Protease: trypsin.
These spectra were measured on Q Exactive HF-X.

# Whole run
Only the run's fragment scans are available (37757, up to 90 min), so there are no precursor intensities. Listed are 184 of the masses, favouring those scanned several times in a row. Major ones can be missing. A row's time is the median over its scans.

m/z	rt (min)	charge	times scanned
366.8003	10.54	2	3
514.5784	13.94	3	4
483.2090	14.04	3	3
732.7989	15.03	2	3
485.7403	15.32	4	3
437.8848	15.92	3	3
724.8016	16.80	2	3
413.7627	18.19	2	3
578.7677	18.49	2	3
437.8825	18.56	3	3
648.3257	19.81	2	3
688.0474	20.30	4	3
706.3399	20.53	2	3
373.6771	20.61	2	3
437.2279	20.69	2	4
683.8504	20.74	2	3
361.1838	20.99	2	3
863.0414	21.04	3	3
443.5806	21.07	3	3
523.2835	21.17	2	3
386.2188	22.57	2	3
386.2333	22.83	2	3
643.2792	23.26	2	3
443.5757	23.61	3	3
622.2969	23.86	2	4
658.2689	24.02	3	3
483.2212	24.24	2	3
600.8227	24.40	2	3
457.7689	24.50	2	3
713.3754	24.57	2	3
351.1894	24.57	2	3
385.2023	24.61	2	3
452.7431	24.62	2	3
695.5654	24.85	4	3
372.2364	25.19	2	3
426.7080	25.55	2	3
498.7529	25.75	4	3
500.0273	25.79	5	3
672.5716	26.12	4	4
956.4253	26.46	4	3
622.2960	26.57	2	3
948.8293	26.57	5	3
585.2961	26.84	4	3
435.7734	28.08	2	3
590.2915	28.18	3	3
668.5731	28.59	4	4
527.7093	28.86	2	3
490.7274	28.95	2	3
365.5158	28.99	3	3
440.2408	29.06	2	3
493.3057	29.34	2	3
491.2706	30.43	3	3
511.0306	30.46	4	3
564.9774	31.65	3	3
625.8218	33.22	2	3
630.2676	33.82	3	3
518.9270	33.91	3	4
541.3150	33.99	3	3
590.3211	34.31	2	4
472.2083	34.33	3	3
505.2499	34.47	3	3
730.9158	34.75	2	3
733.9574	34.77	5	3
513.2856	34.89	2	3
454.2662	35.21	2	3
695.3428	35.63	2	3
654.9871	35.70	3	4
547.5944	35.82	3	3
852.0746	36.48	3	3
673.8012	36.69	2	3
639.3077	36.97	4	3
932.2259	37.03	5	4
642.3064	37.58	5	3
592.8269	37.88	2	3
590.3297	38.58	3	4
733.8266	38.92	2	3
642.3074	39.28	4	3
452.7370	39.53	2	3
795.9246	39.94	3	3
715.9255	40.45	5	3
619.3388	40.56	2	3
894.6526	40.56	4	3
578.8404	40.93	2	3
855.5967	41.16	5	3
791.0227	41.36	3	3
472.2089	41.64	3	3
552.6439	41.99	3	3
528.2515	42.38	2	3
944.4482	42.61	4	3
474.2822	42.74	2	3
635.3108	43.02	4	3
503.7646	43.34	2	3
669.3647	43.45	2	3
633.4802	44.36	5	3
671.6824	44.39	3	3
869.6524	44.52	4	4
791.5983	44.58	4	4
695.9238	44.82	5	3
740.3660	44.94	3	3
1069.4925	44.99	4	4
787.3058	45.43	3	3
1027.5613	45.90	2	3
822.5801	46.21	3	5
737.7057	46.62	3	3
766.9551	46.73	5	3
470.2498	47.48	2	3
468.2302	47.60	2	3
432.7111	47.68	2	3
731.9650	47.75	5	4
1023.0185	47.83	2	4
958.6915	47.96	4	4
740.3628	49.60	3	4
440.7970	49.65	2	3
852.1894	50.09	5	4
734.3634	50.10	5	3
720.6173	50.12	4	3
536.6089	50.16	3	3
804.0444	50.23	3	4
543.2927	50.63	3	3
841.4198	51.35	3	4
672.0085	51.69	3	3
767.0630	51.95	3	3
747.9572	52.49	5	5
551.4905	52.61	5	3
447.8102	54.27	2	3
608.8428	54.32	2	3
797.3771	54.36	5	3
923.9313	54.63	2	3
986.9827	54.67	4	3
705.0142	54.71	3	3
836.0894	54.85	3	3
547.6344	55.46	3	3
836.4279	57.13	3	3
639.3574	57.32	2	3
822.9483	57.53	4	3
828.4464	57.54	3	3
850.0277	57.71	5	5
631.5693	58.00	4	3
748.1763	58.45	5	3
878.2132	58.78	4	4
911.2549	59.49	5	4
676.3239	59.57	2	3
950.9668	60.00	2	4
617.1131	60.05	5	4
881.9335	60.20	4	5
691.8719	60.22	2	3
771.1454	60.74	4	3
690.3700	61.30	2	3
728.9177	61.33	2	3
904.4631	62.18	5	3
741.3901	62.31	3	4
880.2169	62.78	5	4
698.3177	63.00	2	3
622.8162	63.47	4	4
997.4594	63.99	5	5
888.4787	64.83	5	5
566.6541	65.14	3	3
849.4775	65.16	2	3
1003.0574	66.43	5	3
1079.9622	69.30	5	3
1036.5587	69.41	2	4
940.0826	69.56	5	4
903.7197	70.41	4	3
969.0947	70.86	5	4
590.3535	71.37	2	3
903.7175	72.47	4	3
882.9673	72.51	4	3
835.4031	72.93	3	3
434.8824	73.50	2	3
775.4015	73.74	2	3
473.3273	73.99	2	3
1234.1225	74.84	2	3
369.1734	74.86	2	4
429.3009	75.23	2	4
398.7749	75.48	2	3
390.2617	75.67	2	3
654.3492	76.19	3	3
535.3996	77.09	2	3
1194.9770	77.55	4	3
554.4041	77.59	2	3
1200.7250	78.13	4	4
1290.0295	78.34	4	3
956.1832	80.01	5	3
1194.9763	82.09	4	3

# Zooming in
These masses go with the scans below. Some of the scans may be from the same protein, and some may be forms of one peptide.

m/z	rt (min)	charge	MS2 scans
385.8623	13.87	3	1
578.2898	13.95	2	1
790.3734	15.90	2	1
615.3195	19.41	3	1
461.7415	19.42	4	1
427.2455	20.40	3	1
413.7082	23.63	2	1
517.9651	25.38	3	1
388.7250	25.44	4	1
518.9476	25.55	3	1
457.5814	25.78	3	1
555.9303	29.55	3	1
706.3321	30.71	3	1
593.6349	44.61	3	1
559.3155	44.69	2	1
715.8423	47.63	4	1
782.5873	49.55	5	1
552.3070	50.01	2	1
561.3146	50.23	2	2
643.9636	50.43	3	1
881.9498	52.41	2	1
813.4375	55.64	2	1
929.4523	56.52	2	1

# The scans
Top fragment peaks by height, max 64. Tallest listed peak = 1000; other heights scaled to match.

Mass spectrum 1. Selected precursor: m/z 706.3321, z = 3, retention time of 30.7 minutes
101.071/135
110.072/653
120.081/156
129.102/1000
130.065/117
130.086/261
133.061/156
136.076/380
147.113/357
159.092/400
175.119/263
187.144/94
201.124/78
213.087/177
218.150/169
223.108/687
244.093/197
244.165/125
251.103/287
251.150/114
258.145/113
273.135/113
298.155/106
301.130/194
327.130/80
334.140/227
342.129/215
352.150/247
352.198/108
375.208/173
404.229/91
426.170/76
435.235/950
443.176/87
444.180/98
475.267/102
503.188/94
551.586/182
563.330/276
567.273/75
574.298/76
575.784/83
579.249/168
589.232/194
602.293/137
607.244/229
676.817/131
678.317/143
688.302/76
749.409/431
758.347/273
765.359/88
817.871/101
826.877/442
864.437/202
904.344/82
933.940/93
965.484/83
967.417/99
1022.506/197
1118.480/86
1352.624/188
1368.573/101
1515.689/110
Call: SYTIHYSDQGTDWKPYR
Posterior probability: 99%
Annotation: 175.119 [y1] | 435.235 [y3] | 563.330 [y4] | 749.409 [y5] | 375.208 [y5++] | 864.437 [y6] | 965.484 [y7] | 1022.506 [y8] | 575.784 [y9++] | 1352.624 [y11] | 676.817 [y11++] | 1515.689 [y12] | 758.347 [y12++] | 826.877 [y13++] | 933.940 [y15++] | 251.103 [b2] | 352.150 [b3] | 602.293 [b5] | 765.359 [b6] | 967.417 [b8] | 1368.573 [b12] | 567.273 [y9-NH3++] | 817.871 [y13-H2O++] | 334.140 [b3-H2O] | 223.108 [a2] | 574.298 [a5] | 244.093 [internal DQ] | 251.150 [internal IH] | 273.135 [internal HY-CO] | 301.130 [internal HY] | 352.198 [internal TIH] | 503.188 [internal HYSD] | 101.071 [immonium Q] | 110.072 [immonium H] | 136.076 [immonium Y] | 159.092 [immonium W]

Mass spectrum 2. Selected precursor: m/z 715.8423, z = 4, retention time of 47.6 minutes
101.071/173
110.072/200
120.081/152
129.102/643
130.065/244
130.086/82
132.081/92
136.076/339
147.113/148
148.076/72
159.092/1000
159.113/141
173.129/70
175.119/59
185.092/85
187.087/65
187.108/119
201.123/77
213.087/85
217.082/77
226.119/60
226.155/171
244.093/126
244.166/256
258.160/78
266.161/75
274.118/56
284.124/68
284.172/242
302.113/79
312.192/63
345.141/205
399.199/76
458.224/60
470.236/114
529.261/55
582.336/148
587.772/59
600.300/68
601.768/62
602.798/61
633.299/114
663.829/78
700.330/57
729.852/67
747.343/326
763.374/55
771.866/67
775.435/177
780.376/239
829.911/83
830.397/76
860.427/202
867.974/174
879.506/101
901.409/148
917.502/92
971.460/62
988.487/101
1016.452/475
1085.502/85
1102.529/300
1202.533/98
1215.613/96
Call: VSDPKSSEADWVTDQLNQINYADHK
Posterior probability: 99%
Annotation: 147.113 [y1] | 284.172 [y2] | 399.199 [y3] | 470.236 [y4] | 633.299 [y5] | 747.343 [y6] | 860.427 [y7] | 988.487 [y8] | 1102.529 [y9] | 1215.613 [y10] | 729.852 [y12++] | 780.376 [y13++] | 829.911 [y14++] | 187.108 [b2] | 830.397 [b8] | 1016.452 [b10] | 1202.533 [b11] | 601.768 [b11++] | 129.102 [y1-H2O] | 130.086 [y1-NH3] | 266.161 [y2-H2O] | 971.460 [y8-NH3] | 1085.502 [y9-NH3] | 663.829 [y11-NH3++] | 771.866 [y13-NH3++] | 284.124 [b3-H2O] | 159.113 [a2] | 173.129 [internal VT-CO] | 185.092 [internal DP-CO] | 201.123 [internal VT] | 213.087 [internal DP] | 217.082 [internal SE] | 226.155 [internal PK] | 244.093 [internal DQ] | 274.118 [internal DW-CO] | 302.113 [internal DW] | 345.141 [internal TDQ] | 458.224 [internal TDQL] | 529.261 [internal PKSSE] | 600.300 [internal PKSSEA] | 101.071 [immonium Q] | 110.072 [immonium H] | 136.076 [immonium Y] | 159.092 [immonium W]

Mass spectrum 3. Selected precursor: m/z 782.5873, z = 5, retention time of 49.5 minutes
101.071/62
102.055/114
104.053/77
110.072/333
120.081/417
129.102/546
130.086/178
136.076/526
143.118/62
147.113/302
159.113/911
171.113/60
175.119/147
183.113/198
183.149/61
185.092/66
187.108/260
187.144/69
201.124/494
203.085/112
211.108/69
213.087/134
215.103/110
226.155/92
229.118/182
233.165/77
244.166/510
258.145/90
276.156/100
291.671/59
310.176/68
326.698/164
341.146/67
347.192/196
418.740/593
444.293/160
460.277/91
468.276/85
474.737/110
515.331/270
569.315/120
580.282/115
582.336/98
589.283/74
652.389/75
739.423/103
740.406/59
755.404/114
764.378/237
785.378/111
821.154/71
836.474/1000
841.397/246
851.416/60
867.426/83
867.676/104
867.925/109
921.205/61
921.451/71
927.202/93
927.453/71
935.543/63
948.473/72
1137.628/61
Call: DQYELLC(cam)LN(deam)NSRAPVDAFKEC(cam)HLAQVPSHAVVAR
Posterior probability: 20%
Lower-ranked matches: DQYELLC(cam)LNN(deam)SRAPVDAFKEC(cam)HLAQVPSHAVVAR 15%; DQ(deam)YELLC(cam)LNNSRAPVDAFKEC(cam)HLAQVPSHAVVAR 10%; DQYELLC(cam)LNNSRAPVDAFKEC(cam)HLAQ(deam)VPSHAVVAR 5%; something else 50%
Annotation for the first candidate: 175.119 [y1] | 444.293 [y4] | 515.331 [y5] | 652.389 [y6] | 326.698 [y6++] | 739.423 [y7] | 836.474 [y8] | 418.740 [y8++] | 935.543 [y9] | 468.276 [y9++] | 101.071 [immonium Q] | 102.055 [immonium E] | 110.072 [immonium H] | 120.081 [immonium F] | 136.076 [immonium Y]

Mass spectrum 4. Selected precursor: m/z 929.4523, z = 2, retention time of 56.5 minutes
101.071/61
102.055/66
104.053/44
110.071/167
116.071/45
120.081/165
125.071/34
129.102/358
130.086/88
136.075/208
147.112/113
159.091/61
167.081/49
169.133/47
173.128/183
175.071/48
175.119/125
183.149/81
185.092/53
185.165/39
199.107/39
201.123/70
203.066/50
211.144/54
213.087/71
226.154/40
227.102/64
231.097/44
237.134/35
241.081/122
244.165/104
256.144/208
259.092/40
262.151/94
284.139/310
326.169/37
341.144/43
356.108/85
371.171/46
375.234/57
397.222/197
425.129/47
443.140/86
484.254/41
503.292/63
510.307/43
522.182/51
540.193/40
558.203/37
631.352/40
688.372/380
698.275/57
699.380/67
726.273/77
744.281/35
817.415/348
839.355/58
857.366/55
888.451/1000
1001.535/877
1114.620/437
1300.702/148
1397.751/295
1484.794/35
Call: EEDSPWLLAEGQQLSR
Posterior probability: 99%
Annotation: 175.119 [y1] | 262.151 [y2] | 375.234 [y3] | 503.292 [y4] | 631.352 [y5] | 688.372 [y6] | 817.415 [y7] | 888.451 [y8] | 1001.535 [y9] | 1114.620 [y10] | 1300.702 [y11] | 1397.751 [y12] | 699.380 [y12++] | 1484.794 [y13] | 259.092 [b2] | 558.203 [b5] | 744.281 [b6] | 857.366 [b7] | 241.081 [b2-H2O] | 356.108 [b3-H2O] | 443.140 [b4-H2O] | 540.193 [b5-H2O] | 726.273 [b6-H2O] | 839.355 [b7-H2O] | 102.055 [a1] | 231.097 [a2] | 167.081 [internal SP-H2O] | 173.128 [internal LS-CO] | 175.071 [internal DS-CO] | 185.092 [internal SP] | 201.123 [internal LS] | 203.066 [internal DS] | 256.144 [internal PW-CO] | 284.139 [internal PW] | 371.171 [internal SPW] | 397.222 [internal PWL] | 484.254 [internal SPWL] | 510.307 [internal PWLL] | 101.071 [immonium Q] | 159.091 [immonium W]

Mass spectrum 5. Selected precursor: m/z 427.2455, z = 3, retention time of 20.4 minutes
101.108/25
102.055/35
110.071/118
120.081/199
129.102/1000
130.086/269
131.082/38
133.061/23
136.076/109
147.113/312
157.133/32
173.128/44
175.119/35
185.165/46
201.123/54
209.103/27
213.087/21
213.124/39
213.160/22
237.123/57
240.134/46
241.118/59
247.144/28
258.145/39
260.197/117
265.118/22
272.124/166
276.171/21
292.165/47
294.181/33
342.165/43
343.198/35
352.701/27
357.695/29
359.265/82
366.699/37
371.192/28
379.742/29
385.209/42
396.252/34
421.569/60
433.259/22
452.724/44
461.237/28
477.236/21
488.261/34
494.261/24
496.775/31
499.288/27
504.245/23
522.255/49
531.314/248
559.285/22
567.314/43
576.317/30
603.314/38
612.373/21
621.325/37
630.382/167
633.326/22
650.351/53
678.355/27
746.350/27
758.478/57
Call: KETYKVGDVLK
Posterior probability: 99%
Annotation: 147.113 [y1] | 260.197 [y2] | 359.265 [y3] | 531.314 [y5] | 630.382 [y6] | 758.478 [y7] | 379.742 [y7++] | 576.317 [y10++] | 258.145 [b2] | 522.255 [b4] | 650.351 [b5] | 461.237 [b8++] | 567.314 [b10++] | 129.102 [y1-H2O] | 130.086 [y1-NH3] | 612.373 [y6-H2O] | 240.134 [b2-H2O] | 241.118 [b2-NH3] | 342.165 [b3-NH3] | 504.245 [b4-H2O] | 633.326 [b5-NH3] | 366.699 [b6-NH3++] | 452.724 [b8-NH3++] | 101.108 [a1] | 494.261 [a4] | 421.569 [precursor-NH3+++] | 185.165 [internal VL-CO] | 213.160 [internal VL] | 237.123 [internal TY-CO] | 265.118 [internal TY] | 272.124 [internal VGD] | 292.165 [internal YK] | 371.192 [internal VGDV] | 385.209 [internal GDVL] | 102.055 [immonium E] | 136.076 [immonium Y]

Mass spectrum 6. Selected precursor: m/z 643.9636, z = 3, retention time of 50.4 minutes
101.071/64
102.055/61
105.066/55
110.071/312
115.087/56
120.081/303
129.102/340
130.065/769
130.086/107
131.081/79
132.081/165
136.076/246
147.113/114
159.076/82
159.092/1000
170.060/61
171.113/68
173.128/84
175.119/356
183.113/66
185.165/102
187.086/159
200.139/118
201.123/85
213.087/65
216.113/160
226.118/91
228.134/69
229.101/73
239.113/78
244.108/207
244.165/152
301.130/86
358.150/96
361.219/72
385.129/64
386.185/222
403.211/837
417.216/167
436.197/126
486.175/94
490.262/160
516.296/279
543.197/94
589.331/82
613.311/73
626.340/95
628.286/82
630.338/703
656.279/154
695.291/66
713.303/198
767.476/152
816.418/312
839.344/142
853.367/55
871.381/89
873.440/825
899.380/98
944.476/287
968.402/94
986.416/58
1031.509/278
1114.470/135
Call: SC(cam)HTGLGWSAGWNIPMR
Posterior probability: 99%
Annotation: 175.119 [y1] | 403.211 [y3] | 516.296 [y4] | 630.338 [y5] | 816.418 [y6] | 873.440 [y7] | 944.476 [y8] | 1031.509 [y9] | 385.129 [b3] | 486.175 [b4] | 543.197 [b5] | 656.279 [b6] | 713.303 [b7] | 899.380 [b8] | 986.416 [b9] | 1114.470 [b11] | 386.185 [y3-NH3] | 613.311 [y5-NH3] | 695.291 [b7-H2O] | 968.402 [b9-H2O] | 628.286 [a6] | 871.381 [a8] | 131.081 [internal TG-CO] | 159.076 [internal TG] | 171.113 [internal GL] | 200.139 [internal NI-CO] | 216.113 [internal GW-CO] | 228.134 [internal NI] | 229.101 [internal PM] | 239.113 [internal HT] | 244.108 [internal GW] | 301.130 [internal WN] | 358.150 [internal GWN] | 110.071 [immonium H] | 159.092 [immonium W]

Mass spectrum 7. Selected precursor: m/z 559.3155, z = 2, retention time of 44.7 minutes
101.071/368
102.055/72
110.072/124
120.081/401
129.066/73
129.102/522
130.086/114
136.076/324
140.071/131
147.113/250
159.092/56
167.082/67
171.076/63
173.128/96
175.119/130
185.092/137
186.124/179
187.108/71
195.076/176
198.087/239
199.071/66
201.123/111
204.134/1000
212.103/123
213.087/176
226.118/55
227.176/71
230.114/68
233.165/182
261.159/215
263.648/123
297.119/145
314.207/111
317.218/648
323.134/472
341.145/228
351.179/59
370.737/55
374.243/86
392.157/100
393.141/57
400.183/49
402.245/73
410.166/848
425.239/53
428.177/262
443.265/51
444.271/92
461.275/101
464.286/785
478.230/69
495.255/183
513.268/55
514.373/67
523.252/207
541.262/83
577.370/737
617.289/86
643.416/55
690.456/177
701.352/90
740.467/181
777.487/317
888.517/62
Call: ET(-h2o)QSIIFLGK
Posterior probability: 55%
Lower-ranked matches: E(-h2o)TQSIIFLGK 35%
These differ only in where the modification sits.
Annotation for the first candidate: 147.113 [y1] | 204.134 [y2] | 317.218 [y3] | 464.286 [y4] | 577.370 [y5] | 690.456 [y6] | 777.487 [y7] | 213.087 [b2] | 341.145 [b3] | 428.177 [b4] | 541.262 [b5] | 129.102 [y1-H2O] | 130.086 [y1-NH3] | 186.124 [y2-H2O] | 187.108 [y2-NH3] | 888.517 [y8-NH3] | 444.271 [y8-H2O++] | 195.076 [b2-H2O] | 323.134 [b3-H2O] | 410.166 [b4-H2O] | 523.252 [b5-H2O] | 102.055 [a1] | 185.092 [a2] | 400.183 [a4] | 513.268 [a5] | 173.128 [internal SI-CO] | 201.123 [internal SI] | 212.103 [internal T(-h2o)Q] | 227.176 [internal II] | 233.165 [internal IF-CO] | 261.159 [internal IF] | 314.207 [internal SII] | 374.243 [internal IIF] | 461.275 [internal SIIF] | 101.071 [immonium Q] | 120.081 [immonium F]

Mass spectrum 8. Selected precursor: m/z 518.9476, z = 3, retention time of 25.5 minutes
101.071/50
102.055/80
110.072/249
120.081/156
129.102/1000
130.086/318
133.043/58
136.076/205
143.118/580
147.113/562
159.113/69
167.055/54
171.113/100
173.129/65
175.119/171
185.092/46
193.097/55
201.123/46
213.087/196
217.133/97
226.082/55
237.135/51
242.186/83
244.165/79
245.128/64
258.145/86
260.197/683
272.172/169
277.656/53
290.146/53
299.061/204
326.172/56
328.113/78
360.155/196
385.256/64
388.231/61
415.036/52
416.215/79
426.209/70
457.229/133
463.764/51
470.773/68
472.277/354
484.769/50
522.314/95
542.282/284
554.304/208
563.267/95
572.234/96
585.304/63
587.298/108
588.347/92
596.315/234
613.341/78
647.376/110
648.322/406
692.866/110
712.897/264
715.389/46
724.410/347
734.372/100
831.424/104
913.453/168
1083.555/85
Call: GLPRGDKPFDPDLK
Posterior probability: 99%
Annotation: 147.113 [y1] | 260.197 [y2] | 472.277 [y4] | 587.298 [y5] | 734.372 [y6] | 831.424 [y7] | 416.215 [y7++] | 692.866 [y12++] | 171.113 [b2] | 596.315 [b6] | 724.410 [b7] | 484.769 [b9++] | 1083.555 [b10] | 542.282 [b10++] | 648.322 [b12++] | 129.102 [y1-H2O] | 130.086 [y1-NH3] | 242.186 [y2-H2O] | 290.146 [b6-NH3++] | 143.118 [a2] | 185.092 [internal DP-CO] | 213.087 [internal DP] | 217.133 [internal PF-CO] | 245.128 [internal PF] | 326.172 [internal PDL] | 328.113 [internal DPD] | 360.155 [internal PFD] | 426.209 [internal PRGD] | 554.304 [internal PRGDK] | 572.234 [internal PFDPD] | 120.081 [immonium F]

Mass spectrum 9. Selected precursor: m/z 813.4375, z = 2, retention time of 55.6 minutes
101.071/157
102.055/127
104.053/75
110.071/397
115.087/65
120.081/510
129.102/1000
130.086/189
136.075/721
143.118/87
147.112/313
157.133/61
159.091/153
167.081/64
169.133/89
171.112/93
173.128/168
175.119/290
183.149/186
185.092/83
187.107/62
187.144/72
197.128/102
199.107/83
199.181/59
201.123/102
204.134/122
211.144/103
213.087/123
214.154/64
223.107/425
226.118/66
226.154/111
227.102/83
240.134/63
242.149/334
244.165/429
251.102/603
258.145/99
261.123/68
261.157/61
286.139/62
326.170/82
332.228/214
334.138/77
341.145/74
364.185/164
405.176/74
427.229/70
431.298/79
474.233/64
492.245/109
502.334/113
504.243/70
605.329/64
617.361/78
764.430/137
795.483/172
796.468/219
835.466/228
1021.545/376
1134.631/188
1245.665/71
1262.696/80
Call: SYIQLWAFDAVKGK
Posterior probability: 99%
Annotation: 147.112 [y1] | 204.134 [y2] | 332.228 [y3] | 431.298 [y4] | 502.334 [y5] | 617.361 [y6] | 764.430 [y7] | 835.466 [y8] | 1021.545 [y9] | 1134.631 [y10] | 1262.696 [y11] | 251.102 [b2] | 364.185 [b3] | 492.245 [b4] | 605.329 [b5] | 129.102 [y1-H2O] | 130.086 [y1-NH3] | 187.107 [y2-NH3] | 1245.665 [y11-NH3] | 474.233 [b4-H2O] | 223.107 [a2] | 143.118 [internal AV-CO] | 171.112 [internal AV] | 214.154 [internal IQ-CO] | 242.149 [internal IQ] | 286.139 [internal DAV] | 334.138 [internal AFD] | 405.176 [internal AFDA] | 101.071 [immonium Q] | 120.081 [immonium F] | 136.075 [immonium Y] | 159.091 [immonium W]

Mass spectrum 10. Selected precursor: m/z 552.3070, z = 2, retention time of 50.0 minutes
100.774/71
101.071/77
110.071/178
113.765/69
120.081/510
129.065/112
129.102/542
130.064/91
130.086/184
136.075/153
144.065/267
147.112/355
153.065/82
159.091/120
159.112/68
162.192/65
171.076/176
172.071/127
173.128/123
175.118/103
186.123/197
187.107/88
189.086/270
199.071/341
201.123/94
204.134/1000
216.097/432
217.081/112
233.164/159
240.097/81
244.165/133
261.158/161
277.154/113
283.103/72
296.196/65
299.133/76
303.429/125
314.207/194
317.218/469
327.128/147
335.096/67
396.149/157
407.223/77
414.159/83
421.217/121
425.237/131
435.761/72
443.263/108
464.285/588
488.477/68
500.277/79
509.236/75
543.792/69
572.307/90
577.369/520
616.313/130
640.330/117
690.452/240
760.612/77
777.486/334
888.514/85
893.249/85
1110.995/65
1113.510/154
Call: D(-h2o)TQSIIFLGK
Posterior probability: 55%
Lower-ranked matches: DT(-h2o)QSIIFLGK 30%; something else 15%
These differ only in where the modification sits.
Annotation for the first candidate: 147.112 [y1] | 204.134 [y2] | 317.218 [y3] | 464.285 [y4] | 577.369 [y5] | 690.452 [y6] | 777.486 [y7] | 199.071 [b2] | 327.128 [b3] | 414.159 [b4] | 640.330 [b6] | 129.102 [y1-H2O] | 130.086 [y1-NH3] | 186.123 [y2-H2O] | 187.107 [y2-NH3] | 888.514 [y8-NH3] | 396.149 [b4-H2O] | 509.236 [b5-H2O] | 171.076 [a2] | 299.133 [a3] | 543.792 [precursor-NH3++] | 173.128 [internal SI-CO] | 201.123 [internal SI] | 216.097 [internal QS] | 233.164 [internal IF-CO] | 261.158 [internal IF] | 296.196 [internal SII-H2O] | 314.207 [internal SII] | 101.071 [immonium Q] | 120.081 [immonium F]

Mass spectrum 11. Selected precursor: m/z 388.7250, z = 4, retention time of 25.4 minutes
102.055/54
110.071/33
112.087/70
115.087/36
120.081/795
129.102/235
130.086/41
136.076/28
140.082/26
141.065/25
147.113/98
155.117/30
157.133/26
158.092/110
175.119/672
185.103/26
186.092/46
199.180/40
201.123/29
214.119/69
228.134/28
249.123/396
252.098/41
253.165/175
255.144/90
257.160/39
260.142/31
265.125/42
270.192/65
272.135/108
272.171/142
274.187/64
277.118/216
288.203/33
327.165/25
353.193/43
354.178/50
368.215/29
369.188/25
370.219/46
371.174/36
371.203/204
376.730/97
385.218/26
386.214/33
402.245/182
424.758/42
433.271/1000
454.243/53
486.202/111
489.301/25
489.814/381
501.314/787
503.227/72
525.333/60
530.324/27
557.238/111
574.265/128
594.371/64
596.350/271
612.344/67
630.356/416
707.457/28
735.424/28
Call: KMENALIRPINPR
Posterior probability: 99%
Annotation: 175.119 [y1] | 272.171 [y2] | 386.214 [y3] | 596.350 [y5] | 376.730 [y6++] | 433.271 [y7++] | 489.814 [y8++] | 525.333 [y9++] | 260.142 [b2] | 503.227 [b4] | 574.265 [b5] | 158.092 [y1-NH3] | 255.144 [y2-NH3] | 369.188 [y3-NH3] | 735.424 [y6-NH3] | 368.215 [y6-NH3++] | 424.758 [y7-NH3++] | 371.174 [b3-H2O] | 186.092 [b3-H2O++] | 486.202 [b4-NH3] | 557.238 [b5-NH3] | 228.134 [internal IN] | 270.192 [internal IR] | 102.055 [immonium E] | 112.087 [immonium R-NH3]

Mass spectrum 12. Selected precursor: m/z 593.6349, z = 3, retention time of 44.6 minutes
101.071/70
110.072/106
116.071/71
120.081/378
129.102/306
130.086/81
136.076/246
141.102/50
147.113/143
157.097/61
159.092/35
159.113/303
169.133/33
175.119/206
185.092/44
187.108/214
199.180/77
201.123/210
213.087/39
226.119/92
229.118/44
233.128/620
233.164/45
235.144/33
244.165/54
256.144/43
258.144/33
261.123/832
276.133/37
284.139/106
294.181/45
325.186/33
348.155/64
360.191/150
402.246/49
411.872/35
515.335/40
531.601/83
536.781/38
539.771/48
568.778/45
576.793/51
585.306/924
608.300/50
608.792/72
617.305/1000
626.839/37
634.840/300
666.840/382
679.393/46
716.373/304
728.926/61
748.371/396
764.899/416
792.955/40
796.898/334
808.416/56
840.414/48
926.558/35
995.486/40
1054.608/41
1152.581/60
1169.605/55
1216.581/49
Call: VSPYVPWIEETM(ox)RR
Posterior probability: 99%
Annotation: 175.119 [y1] | 568.778 [y8++] | 617.305 [y9++] | 666.840 [y10++] | 748.371 [y11++] | 796.898 [y12++] | 531.601 [y12+++] | 840.414 [y13++] | 187.108 [b2] | 536.781 [y8-CH4SO++] | 1169.605 [y9-CH4SO] | 1216.581 [y9-NH3] | 585.306 [y9-CH4SO++] | 608.300 [y9-H2O++] | 608.792 [y9-NH3++] | 634.840 [y10-CH4SO++] | 716.373 [y11-CH4SO++] | 764.899 [y12-CH4SO++] | 808.416 [y13-CH4SO++] | 159.113 [a2] | 348.155 [internal SPY] | 360.191 [internal PYV] | 136.076 [immonium Y] | 159.092 [immonium W]

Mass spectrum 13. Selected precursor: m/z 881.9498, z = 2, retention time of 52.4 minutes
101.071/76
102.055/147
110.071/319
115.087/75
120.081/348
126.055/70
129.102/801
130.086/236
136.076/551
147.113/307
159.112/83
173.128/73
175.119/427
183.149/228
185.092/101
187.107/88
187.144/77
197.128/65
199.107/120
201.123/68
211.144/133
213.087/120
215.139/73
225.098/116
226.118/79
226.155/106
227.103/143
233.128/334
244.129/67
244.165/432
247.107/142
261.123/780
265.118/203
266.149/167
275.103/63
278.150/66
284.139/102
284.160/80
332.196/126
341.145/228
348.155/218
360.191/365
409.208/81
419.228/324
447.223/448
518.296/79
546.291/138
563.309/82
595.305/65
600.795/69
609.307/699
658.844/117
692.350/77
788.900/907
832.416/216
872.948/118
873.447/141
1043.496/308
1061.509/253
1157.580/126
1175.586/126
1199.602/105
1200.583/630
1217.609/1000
Against scan 12, this peptide measures about 16.00 Da lighter. Shared peaks include scan 12's b2 and y1. Shifted by that mass, divided by the ion's charge: that scan's y9++ to 609.307, y10++ to 658.844, y12++ to 788.900, y13++ to 832.416.
Call: VSPYVPWIEETMRR
Posterior probability: 99%
Annotation: 175.119 [y1] | 563.309 [y4] | 692.350 [y5] | 1217.609 [y9] | 609.307 [y9++] | 658.844 [y10++] | 788.900 [y12++] | 832.416 [y13++] | 187.107 [b2] | 284.160 [b3] | 447.223 [b4] | 546.291 [b5] | 1200.583 [b10] | 1199.602 [y9-H2O] | 600.795 [y9-NH3++] | 266.149 [b3-H2O] | 159.112 [a2] | 419.228 [a4] | 518.296 [a5] | 872.948 [precursor-H2O++] | 185.092 [internal SP] | 197.128 [internal VP] | 233.128 [internal PY-CO] | 261.123 [internal PY] | 284.139 [internal PW] | 348.155 [internal SPY] | 360.191 [internal PYV] | 102.055 [immonium E] | 136.076 [immonium Y] | 873.447 [precursor-H2O++ M+1]

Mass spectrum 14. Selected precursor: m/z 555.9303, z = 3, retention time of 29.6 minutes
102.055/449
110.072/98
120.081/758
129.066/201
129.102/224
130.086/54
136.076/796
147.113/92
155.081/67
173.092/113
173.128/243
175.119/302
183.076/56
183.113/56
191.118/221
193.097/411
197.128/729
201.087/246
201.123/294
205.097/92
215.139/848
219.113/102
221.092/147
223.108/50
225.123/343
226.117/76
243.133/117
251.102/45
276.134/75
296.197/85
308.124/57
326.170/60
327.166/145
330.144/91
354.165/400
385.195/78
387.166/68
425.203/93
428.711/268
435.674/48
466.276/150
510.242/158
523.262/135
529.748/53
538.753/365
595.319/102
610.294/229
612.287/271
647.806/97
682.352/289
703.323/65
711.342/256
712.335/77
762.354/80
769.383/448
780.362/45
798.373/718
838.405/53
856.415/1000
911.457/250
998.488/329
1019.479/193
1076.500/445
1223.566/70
Call: EIEAFGYSSSEYKR
Posterior probability: 99%
Annotation: 175.119 [y1] | 466.276 [y3] | 595.319 [y4] | 682.352 [y5] | 769.383 [y6] | 385.195 [y6++] | 856.415 [y7] | 428.711 [y7++] | 1019.479 [y8] | 510.242 [y8++] | 1076.500 [y9] | 538.753 [y9++] | 1223.566 [y10] | 612.287 [y10++] | 647.806 [y11++] | 243.133 [b2] | 838.405 [y7-H2O] | 529.748 [y9-H2O++] | 703.323 [y12-H2O++] | 225.123 [b2-H2O] | 354.165 [b3-H2O] | 425.203 [b4-H2O] | 102.055 [a1] | 215.139 [a2] | 173.092 [internal EA-CO] | 183.076 [internal EA-H2O] | 191.118 [internal AF-CO] | 193.097 [internal GY-CO] | 201.087 [internal EA] | 205.097 [internal FG] | 219.113 [internal AF] | 221.092 [internal GY] | 223.108 [internal YS-CO] | 251.102 [internal YS] | 276.134 [internal AFG] | 308.124 [internal GYS] | 120.081 [immonium F] | 136.076 [immonium Y]
Another precursor seems to contribute: ISISTSGGSFR, charge 2, m/z 556.29; its peaks: 201.123 [b2] | 523.262 [y5] | 610.294 [y6] | 711.342 [y7] | 798.373 [y8] | 911.457 [y9] | 998.488 [y10]

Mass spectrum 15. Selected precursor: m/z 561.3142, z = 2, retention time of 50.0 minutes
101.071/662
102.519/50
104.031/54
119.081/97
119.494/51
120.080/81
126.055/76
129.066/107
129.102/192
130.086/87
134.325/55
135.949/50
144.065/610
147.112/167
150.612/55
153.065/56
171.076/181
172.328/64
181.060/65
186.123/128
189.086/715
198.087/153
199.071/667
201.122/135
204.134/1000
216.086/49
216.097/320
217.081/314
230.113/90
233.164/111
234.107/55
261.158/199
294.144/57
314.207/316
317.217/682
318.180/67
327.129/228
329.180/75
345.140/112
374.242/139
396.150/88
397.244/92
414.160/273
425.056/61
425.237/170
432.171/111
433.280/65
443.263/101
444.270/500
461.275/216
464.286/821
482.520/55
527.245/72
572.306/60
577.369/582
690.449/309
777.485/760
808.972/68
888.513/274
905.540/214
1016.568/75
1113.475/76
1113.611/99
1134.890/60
Call: DTQSIIFLGK
Posterior probability: 99%
Annotation: 147.112 [y1] | 204.134 [y2] | 317.217 [y3] | 464.286 [y4] | 577.369 [y5] | 690.449 [y6] | 777.485 [y7] | 905.540 [y8] | 217.081 [b2] | 345.140 [b3] | 432.171 [b4] | 129.102 [y1-H2O] | 130.086 [y1-NH3] | 186.123 [y2-H2O] | 888.513 [y8-NH3] | 444.270 [y8-H2O++] | 199.071 [b2-H2O] | 327.129 [b3-H2O] | 414.160 [b4-H2O] | 527.245 [b5-H2O] | 189.086 [a2] | 198.087 [internal QS-H2O] | 201.122 [internal SI] | 216.097 [internal QS] | 230.113 [internal TQ] | 233.164 [internal IF-CO] | 261.158 [internal IF] | 314.207 [internal SII] | 318.180 [internal FLG] | 329.180 [internal QSI] | 374.242 [internal IIF] | 461.275 [internal SIIF] | 101.071 [immonium Q] | 120.080 [immonium F]

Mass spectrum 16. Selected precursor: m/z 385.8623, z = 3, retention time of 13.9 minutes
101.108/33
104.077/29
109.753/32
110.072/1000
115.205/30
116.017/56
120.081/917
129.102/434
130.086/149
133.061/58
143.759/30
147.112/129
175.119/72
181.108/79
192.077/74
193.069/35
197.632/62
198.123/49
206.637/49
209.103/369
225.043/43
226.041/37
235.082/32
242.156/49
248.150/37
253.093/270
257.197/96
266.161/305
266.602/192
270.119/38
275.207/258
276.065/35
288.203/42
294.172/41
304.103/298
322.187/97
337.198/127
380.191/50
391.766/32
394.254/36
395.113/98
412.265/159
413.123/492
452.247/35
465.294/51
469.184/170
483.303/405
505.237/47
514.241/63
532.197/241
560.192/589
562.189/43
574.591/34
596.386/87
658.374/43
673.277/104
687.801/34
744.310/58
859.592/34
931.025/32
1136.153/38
Call: HDC(cam)FLAHKK
Posterior probability: 99%
Annotation: 147.112 [y1] | 275.207 [y2] | 412.265 [y3] | 206.637 [y3++] | 483.303 [y4] | 242.156 [y4++] | 596.386 [y5] | 452.247 [y7++] | 253.093 [b2] | 413.123 [b3] | 560.192 [b4] | 673.277 [b5] | 744.310 [b6] | 505.237 [b8++] | 129.102 [y1-H2O] | 130.086 [y1-NH3] | 257.197 [y2-H2O] | 394.254 [y3-H2O] | 198.123 [y3-NH3++] | 465.294 [y4-H2O] | 235.082 [b2-H2O] | 395.113 [b3-H2O] | 532.197 [a4] | 380.191 [precursor-NH3+++] | 181.108 [internal AH-CO] | 209.103 [internal AH] | 266.161 [internal HK] | 276.065 [internal DC(cam)] | 322.187 [internal LAH] | 337.198 [internal AHK] | 101.108 [immonium K] | 110.072 [immonium H] | 120.081 [immonium F]

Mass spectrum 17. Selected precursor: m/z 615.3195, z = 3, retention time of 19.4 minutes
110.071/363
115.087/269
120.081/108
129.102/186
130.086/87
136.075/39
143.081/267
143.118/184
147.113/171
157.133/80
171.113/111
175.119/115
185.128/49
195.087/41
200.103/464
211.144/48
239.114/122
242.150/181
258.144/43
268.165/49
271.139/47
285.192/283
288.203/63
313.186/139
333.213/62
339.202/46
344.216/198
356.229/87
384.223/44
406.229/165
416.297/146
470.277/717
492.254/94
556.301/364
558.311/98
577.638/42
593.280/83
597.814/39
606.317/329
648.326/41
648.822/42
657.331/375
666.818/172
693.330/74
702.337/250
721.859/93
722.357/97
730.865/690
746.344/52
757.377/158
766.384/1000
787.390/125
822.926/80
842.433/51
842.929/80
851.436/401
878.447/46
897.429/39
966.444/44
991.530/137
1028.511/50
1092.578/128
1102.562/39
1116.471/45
Call: AAGLAFSDGDHRTEIRK
Posterior probability: 99%
Annotation: 147.113 [y1] | 416.297 [y3] | 470.277 [y7++] | 556.301 [y9++] | 657.331 [y11++] | 730.865 [y12++] | 766.384 [y13++] | 822.926 [y14++] | 851.436 [y15++] | 143.081 [b2] | 200.103 [b3] | 313.186 [b4] | 384.223 [b5] | 129.102 [y1-H2O] | 130.086 [y1-NH3] | 648.326 [y11-H2O++] | 648.822 [y11-NH3++] | 721.859 [y12-H2O++] | 722.357 [y12-NH3++] | 757.377 [y13-H2O++] | 842.433 [y15-H2O++] | 842.929 [y15-NH3++] | 878.447 [y16-NH3++] | 115.087 [a2] | 285.192 [a4] | 356.229 [a5] | 143.118 [internal GL-CO] | 157.133 [internal LA-CO] | 171.113 [internal GL] | 185.128 [internal LA] | 242.150 [internal AGL] | 110.071 [immonium H] | 120.081 [immonium F]

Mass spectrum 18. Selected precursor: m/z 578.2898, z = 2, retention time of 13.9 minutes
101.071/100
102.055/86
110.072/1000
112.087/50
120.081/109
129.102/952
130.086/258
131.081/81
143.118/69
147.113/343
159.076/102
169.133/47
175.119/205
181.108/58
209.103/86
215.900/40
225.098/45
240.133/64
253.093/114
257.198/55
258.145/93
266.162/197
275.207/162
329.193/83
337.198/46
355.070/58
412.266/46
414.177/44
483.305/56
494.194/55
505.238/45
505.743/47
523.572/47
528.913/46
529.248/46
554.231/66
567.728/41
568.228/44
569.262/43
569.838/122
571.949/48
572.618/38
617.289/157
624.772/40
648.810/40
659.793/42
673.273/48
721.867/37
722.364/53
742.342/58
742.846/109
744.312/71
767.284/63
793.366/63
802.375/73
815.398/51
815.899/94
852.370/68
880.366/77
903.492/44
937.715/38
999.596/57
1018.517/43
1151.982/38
The same neutral mass as scan 16, in a different charge state and at about the same time. Shared peaks include scan 16's b2, b5, b6, b8++, y1, y2, y3 and y4.
Call: HDC(cam)FLAHKK
Posterior probability: 99%
Annotation: 147.113 [y1] | 275.207 [y2] | 412.266 [y3] | 483.305 [y4] | 903.492 [y7] | 1018.517 [y8] | 253.093 [b2] | 673.273 [b5] | 744.312 [b6] | 505.238 [b8++] | 129.102 [y1-H2O] | 130.086 [y1-NH3] | 257.198 [y2-H2O] | 225.098 [a2] | 337.198 [internal AHK] | 110.072 [immonium H] | 120.081 [immonium F] | 505.743 [b8++ M+1]

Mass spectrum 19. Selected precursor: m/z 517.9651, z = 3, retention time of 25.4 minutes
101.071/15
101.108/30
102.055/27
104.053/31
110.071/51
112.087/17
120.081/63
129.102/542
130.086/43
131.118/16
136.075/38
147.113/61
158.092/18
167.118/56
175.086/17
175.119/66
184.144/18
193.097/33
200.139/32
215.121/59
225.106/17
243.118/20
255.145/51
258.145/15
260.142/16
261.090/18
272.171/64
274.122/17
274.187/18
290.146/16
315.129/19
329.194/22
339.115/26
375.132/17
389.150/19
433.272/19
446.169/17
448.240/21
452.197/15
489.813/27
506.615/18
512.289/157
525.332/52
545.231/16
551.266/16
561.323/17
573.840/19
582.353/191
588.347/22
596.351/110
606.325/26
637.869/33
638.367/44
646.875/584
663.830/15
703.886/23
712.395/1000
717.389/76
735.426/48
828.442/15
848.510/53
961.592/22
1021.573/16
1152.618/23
Same neutral mass as scan 11, at another charge and at about the same time. Recurring here: that scan's b2, y1, y2, y5, y7++, y8++ and y9++.
Call: KMENALIRPINPR
Posterior probability: 99%
Annotation: 175.119 [y1] | 272.171 [y2] | 596.351 [y5] | 433.272 [y7++] | 489.813 [y8++] | 525.332 [y9++] | 582.353 [y10++] | 646.875 [y11++] | 712.395 [y12++] | 260.142 [b2] | 158.092 [y1-NH3] | 255.145 [y2-NH3] | 735.426 [y6-NH3] | 848.510 [y7-NH3] | 961.592 [y8-NH3] | 573.840 [y10-NH3++] | 637.869 [y11-H2O++] | 638.367 [y11-NH3++] | 703.886 [y12-NH3++] | 243.118 [b2-NH3] | 101.108 [a1] | 512.289 [precursor-NH3+++] | 261.090 [internal ME] | 315.129 [internal ENA] | 375.132 [internal MEN] | 446.169 [internal MENA] | 102.055 [immonium E] | 104.053 [immonium M] | 112.087 [immonium R-NH3]

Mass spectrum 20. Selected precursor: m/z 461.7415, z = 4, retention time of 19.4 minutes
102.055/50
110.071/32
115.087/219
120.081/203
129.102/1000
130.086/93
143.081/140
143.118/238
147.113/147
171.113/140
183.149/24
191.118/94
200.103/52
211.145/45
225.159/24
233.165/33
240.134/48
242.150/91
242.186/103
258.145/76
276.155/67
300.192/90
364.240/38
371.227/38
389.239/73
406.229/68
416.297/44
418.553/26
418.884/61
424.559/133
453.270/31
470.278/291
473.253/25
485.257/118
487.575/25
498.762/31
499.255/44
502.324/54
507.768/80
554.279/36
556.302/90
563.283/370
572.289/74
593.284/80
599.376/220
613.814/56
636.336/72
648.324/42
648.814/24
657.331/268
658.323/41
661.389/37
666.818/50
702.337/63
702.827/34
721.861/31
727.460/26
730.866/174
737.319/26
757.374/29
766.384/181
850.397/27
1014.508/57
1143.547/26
The same neutral mass as scan 17, in a different charge state and at about the same time. Shared peaks include scan 17's b3, y1, y3, y7++, y9++, y11++, y12++ and y13++.
Call: AAGLAFSDGDHRTEIRK
Posterior probability: 99%
Annotation: 147.113 [y1] | 416.297 [y3] | 470.278 [y7++] | 556.302 [y9++] | 613.814 [y10++] | 657.331 [y11++] | 730.866 [y12++] | 487.575 [y12+++] | 766.384 [y13++] | 143.081 [b2] | 200.103 [b3] | 129.102 [y1-H2O] | 130.086 [y1-NH3] | 648.324 [y11-H2O++] | 648.814 [y11-NH3++] | 721.861 [y12-H2O++] | 757.374 [y13-H2O++] | 115.087 [a2] | 242.150 [internal AGL] | 102.055 [immonium E] | 110.071 [immonium H] | 120.081 [immonium F]

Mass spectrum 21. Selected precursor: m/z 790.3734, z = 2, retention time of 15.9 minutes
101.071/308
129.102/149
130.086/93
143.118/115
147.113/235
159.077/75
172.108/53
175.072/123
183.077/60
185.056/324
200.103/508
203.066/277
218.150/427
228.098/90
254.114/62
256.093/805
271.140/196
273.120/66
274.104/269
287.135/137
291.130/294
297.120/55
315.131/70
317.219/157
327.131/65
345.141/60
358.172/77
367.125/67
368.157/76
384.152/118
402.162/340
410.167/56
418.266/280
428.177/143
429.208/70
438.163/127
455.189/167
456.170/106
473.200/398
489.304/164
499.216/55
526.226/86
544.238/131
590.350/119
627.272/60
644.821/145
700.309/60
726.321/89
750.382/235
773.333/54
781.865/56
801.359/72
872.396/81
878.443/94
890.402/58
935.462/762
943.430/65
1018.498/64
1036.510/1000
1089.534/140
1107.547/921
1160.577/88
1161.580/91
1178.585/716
Call: DSAQAATGQC(cam)TATVAK
Posterior probability: 99%
Annotation: 147.113 [y1] | 218.150 [y2] | 317.219 [y3] | 418.266 [y4] | 489.304 [y5] | 590.350 [y6] | 750.382 [y7] | 878.443 [y8] | 935.462 [y9] | 1036.510 [y10] | 1107.547 [y11] | 1178.585 [y12] | 203.066 [b2] | 274.104 [b3] | 402.162 [b4] | 473.200 [b5] | 544.238 [b6] | 129.102 [y1-H2O] | 130.086 [y1-NH3] | 1018.498 [y10-H2O] | 1089.534 [y11-H2O] | 1160.577 [y12-H2O] | 644.821 [y13-H2O++] | 185.056 [b2-H2O] | 256.093 [b3-H2O] | 384.152 [b4-H2O] | 455.189 [b5-H2O] | 456.170 [b5-NH3] | 526.226 [b6-H2O] | 627.272 [b7-H2O] | 175.072 [a2] | 781.865 [precursor-NH3++] | 159.077 [internal SA] | 172.108 [internal AQ-CO] | 200.103 [internal AQ] | 271.140 [internal AQA] | 287.135 [internal SAQ] | 358.172 [internal SAQA] | 101.071 [immonium Q] | 1161.580 [y12-H2O M+1]

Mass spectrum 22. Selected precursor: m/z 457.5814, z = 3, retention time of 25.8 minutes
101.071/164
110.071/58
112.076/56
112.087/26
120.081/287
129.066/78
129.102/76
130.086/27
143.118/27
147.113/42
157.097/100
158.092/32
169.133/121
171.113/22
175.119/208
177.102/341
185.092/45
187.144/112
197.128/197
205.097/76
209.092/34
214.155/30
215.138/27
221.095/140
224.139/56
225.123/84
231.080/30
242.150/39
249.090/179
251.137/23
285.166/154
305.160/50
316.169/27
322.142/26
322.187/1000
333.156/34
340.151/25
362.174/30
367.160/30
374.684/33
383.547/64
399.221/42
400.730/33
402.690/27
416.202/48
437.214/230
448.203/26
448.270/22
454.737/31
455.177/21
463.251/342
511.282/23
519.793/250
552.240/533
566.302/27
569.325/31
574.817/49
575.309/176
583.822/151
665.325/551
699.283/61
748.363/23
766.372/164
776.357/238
Call: GFQLGALDTHRR
Posterior probability: 99%
Annotation: 175.119 [y1] | 569.325 [y4] | 285.166 [y4++] | 399.221 [y6++] | 463.251 [y8++] | 519.793 [y9++] | 583.822 [y10++] | 205.097 [b2] | 333.156 [b3] | 158.092 [y1-NH3] | 454.737 [y8-NH3++] | 511.282 [y9-NH3++] | 574.817 [y10-H2O++] | 575.309 [y10-NH3++] | 177.102 [a2] | 305.160 [a3] | 242.150 [internal LGA] | 101.071 [immonium Q] | 110.071 [immonium H] | 112.087 [immonium R-NH3] | 120.081 [immonium F]

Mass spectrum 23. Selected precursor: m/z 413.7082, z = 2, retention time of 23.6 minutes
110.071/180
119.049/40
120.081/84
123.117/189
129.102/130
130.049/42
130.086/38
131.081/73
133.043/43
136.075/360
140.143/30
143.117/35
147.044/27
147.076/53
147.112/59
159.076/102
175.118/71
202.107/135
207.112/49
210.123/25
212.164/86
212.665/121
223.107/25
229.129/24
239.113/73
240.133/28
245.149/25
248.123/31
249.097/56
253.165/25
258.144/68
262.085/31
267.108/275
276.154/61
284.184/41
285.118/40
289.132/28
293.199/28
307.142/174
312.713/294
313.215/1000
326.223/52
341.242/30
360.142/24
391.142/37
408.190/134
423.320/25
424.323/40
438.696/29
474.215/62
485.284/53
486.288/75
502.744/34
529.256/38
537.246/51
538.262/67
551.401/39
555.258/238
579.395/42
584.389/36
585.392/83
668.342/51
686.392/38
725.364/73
Call: TGIFTC(cam)K
Posterior probability: 99%
Annotation: 147.112 [y1] | 307.142 [y2] | 408.190 [y3] | 555.258 [y4] | 668.342 [y5] | 725.364 [y6] | 159.076 [b2] | 129.102 [y1-H2O] | 130.086 [y1-NH3] | 289.132 [y2-H2O] | 537.246 [y4-H2O] | 131.081 [a2] | 120.081 [immonium F] | 133.043 [immonium C(cam)]

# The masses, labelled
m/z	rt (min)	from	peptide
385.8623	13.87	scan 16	HDC(cam)FLAHKK
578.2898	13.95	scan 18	HDC(cam)FLAHKK
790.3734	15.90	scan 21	DSAQAATGQC(cam)TATVAK
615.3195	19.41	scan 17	AAGLAFSDGDHRTEIRK
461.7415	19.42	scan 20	AAGLAFSDGDHRTEIRK
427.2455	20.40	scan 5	KETYKVGDVLK
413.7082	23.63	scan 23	TGIFTC(cam)K
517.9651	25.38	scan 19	KMENALIRPINPR
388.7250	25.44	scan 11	KMENALIRPINPR
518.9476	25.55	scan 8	GLPRGDKPFDPDLK
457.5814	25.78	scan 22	GFQLGALDTHRR
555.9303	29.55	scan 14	EIEAFGYSSSEYKR
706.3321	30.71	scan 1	SYTIHYSDQGTDWKPYR
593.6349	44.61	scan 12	VSPYVPWIEETM(ox)RR
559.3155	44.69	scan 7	ET(-h2o)QSIIFLGK (site uncertain)
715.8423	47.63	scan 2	VSDPKSSEADWVTDQLNQINYADHK
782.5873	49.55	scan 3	DQYELLC(cam)LN(deam)NSRAPVDAFKEC(cam)HLAQVPSHAVVAR (only a guess)
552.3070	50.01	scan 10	D(-h2o)TQSIIFLGK (site uncertain)
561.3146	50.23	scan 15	DTQSIIFLGK
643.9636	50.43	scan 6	SC(cam)HTGLGWSAGWNIPMR
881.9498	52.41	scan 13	VSPYVPWIEETMRR
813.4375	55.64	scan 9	SYIQLWAFDAVKGK
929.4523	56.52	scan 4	EEDSPWLLAEGQQLSR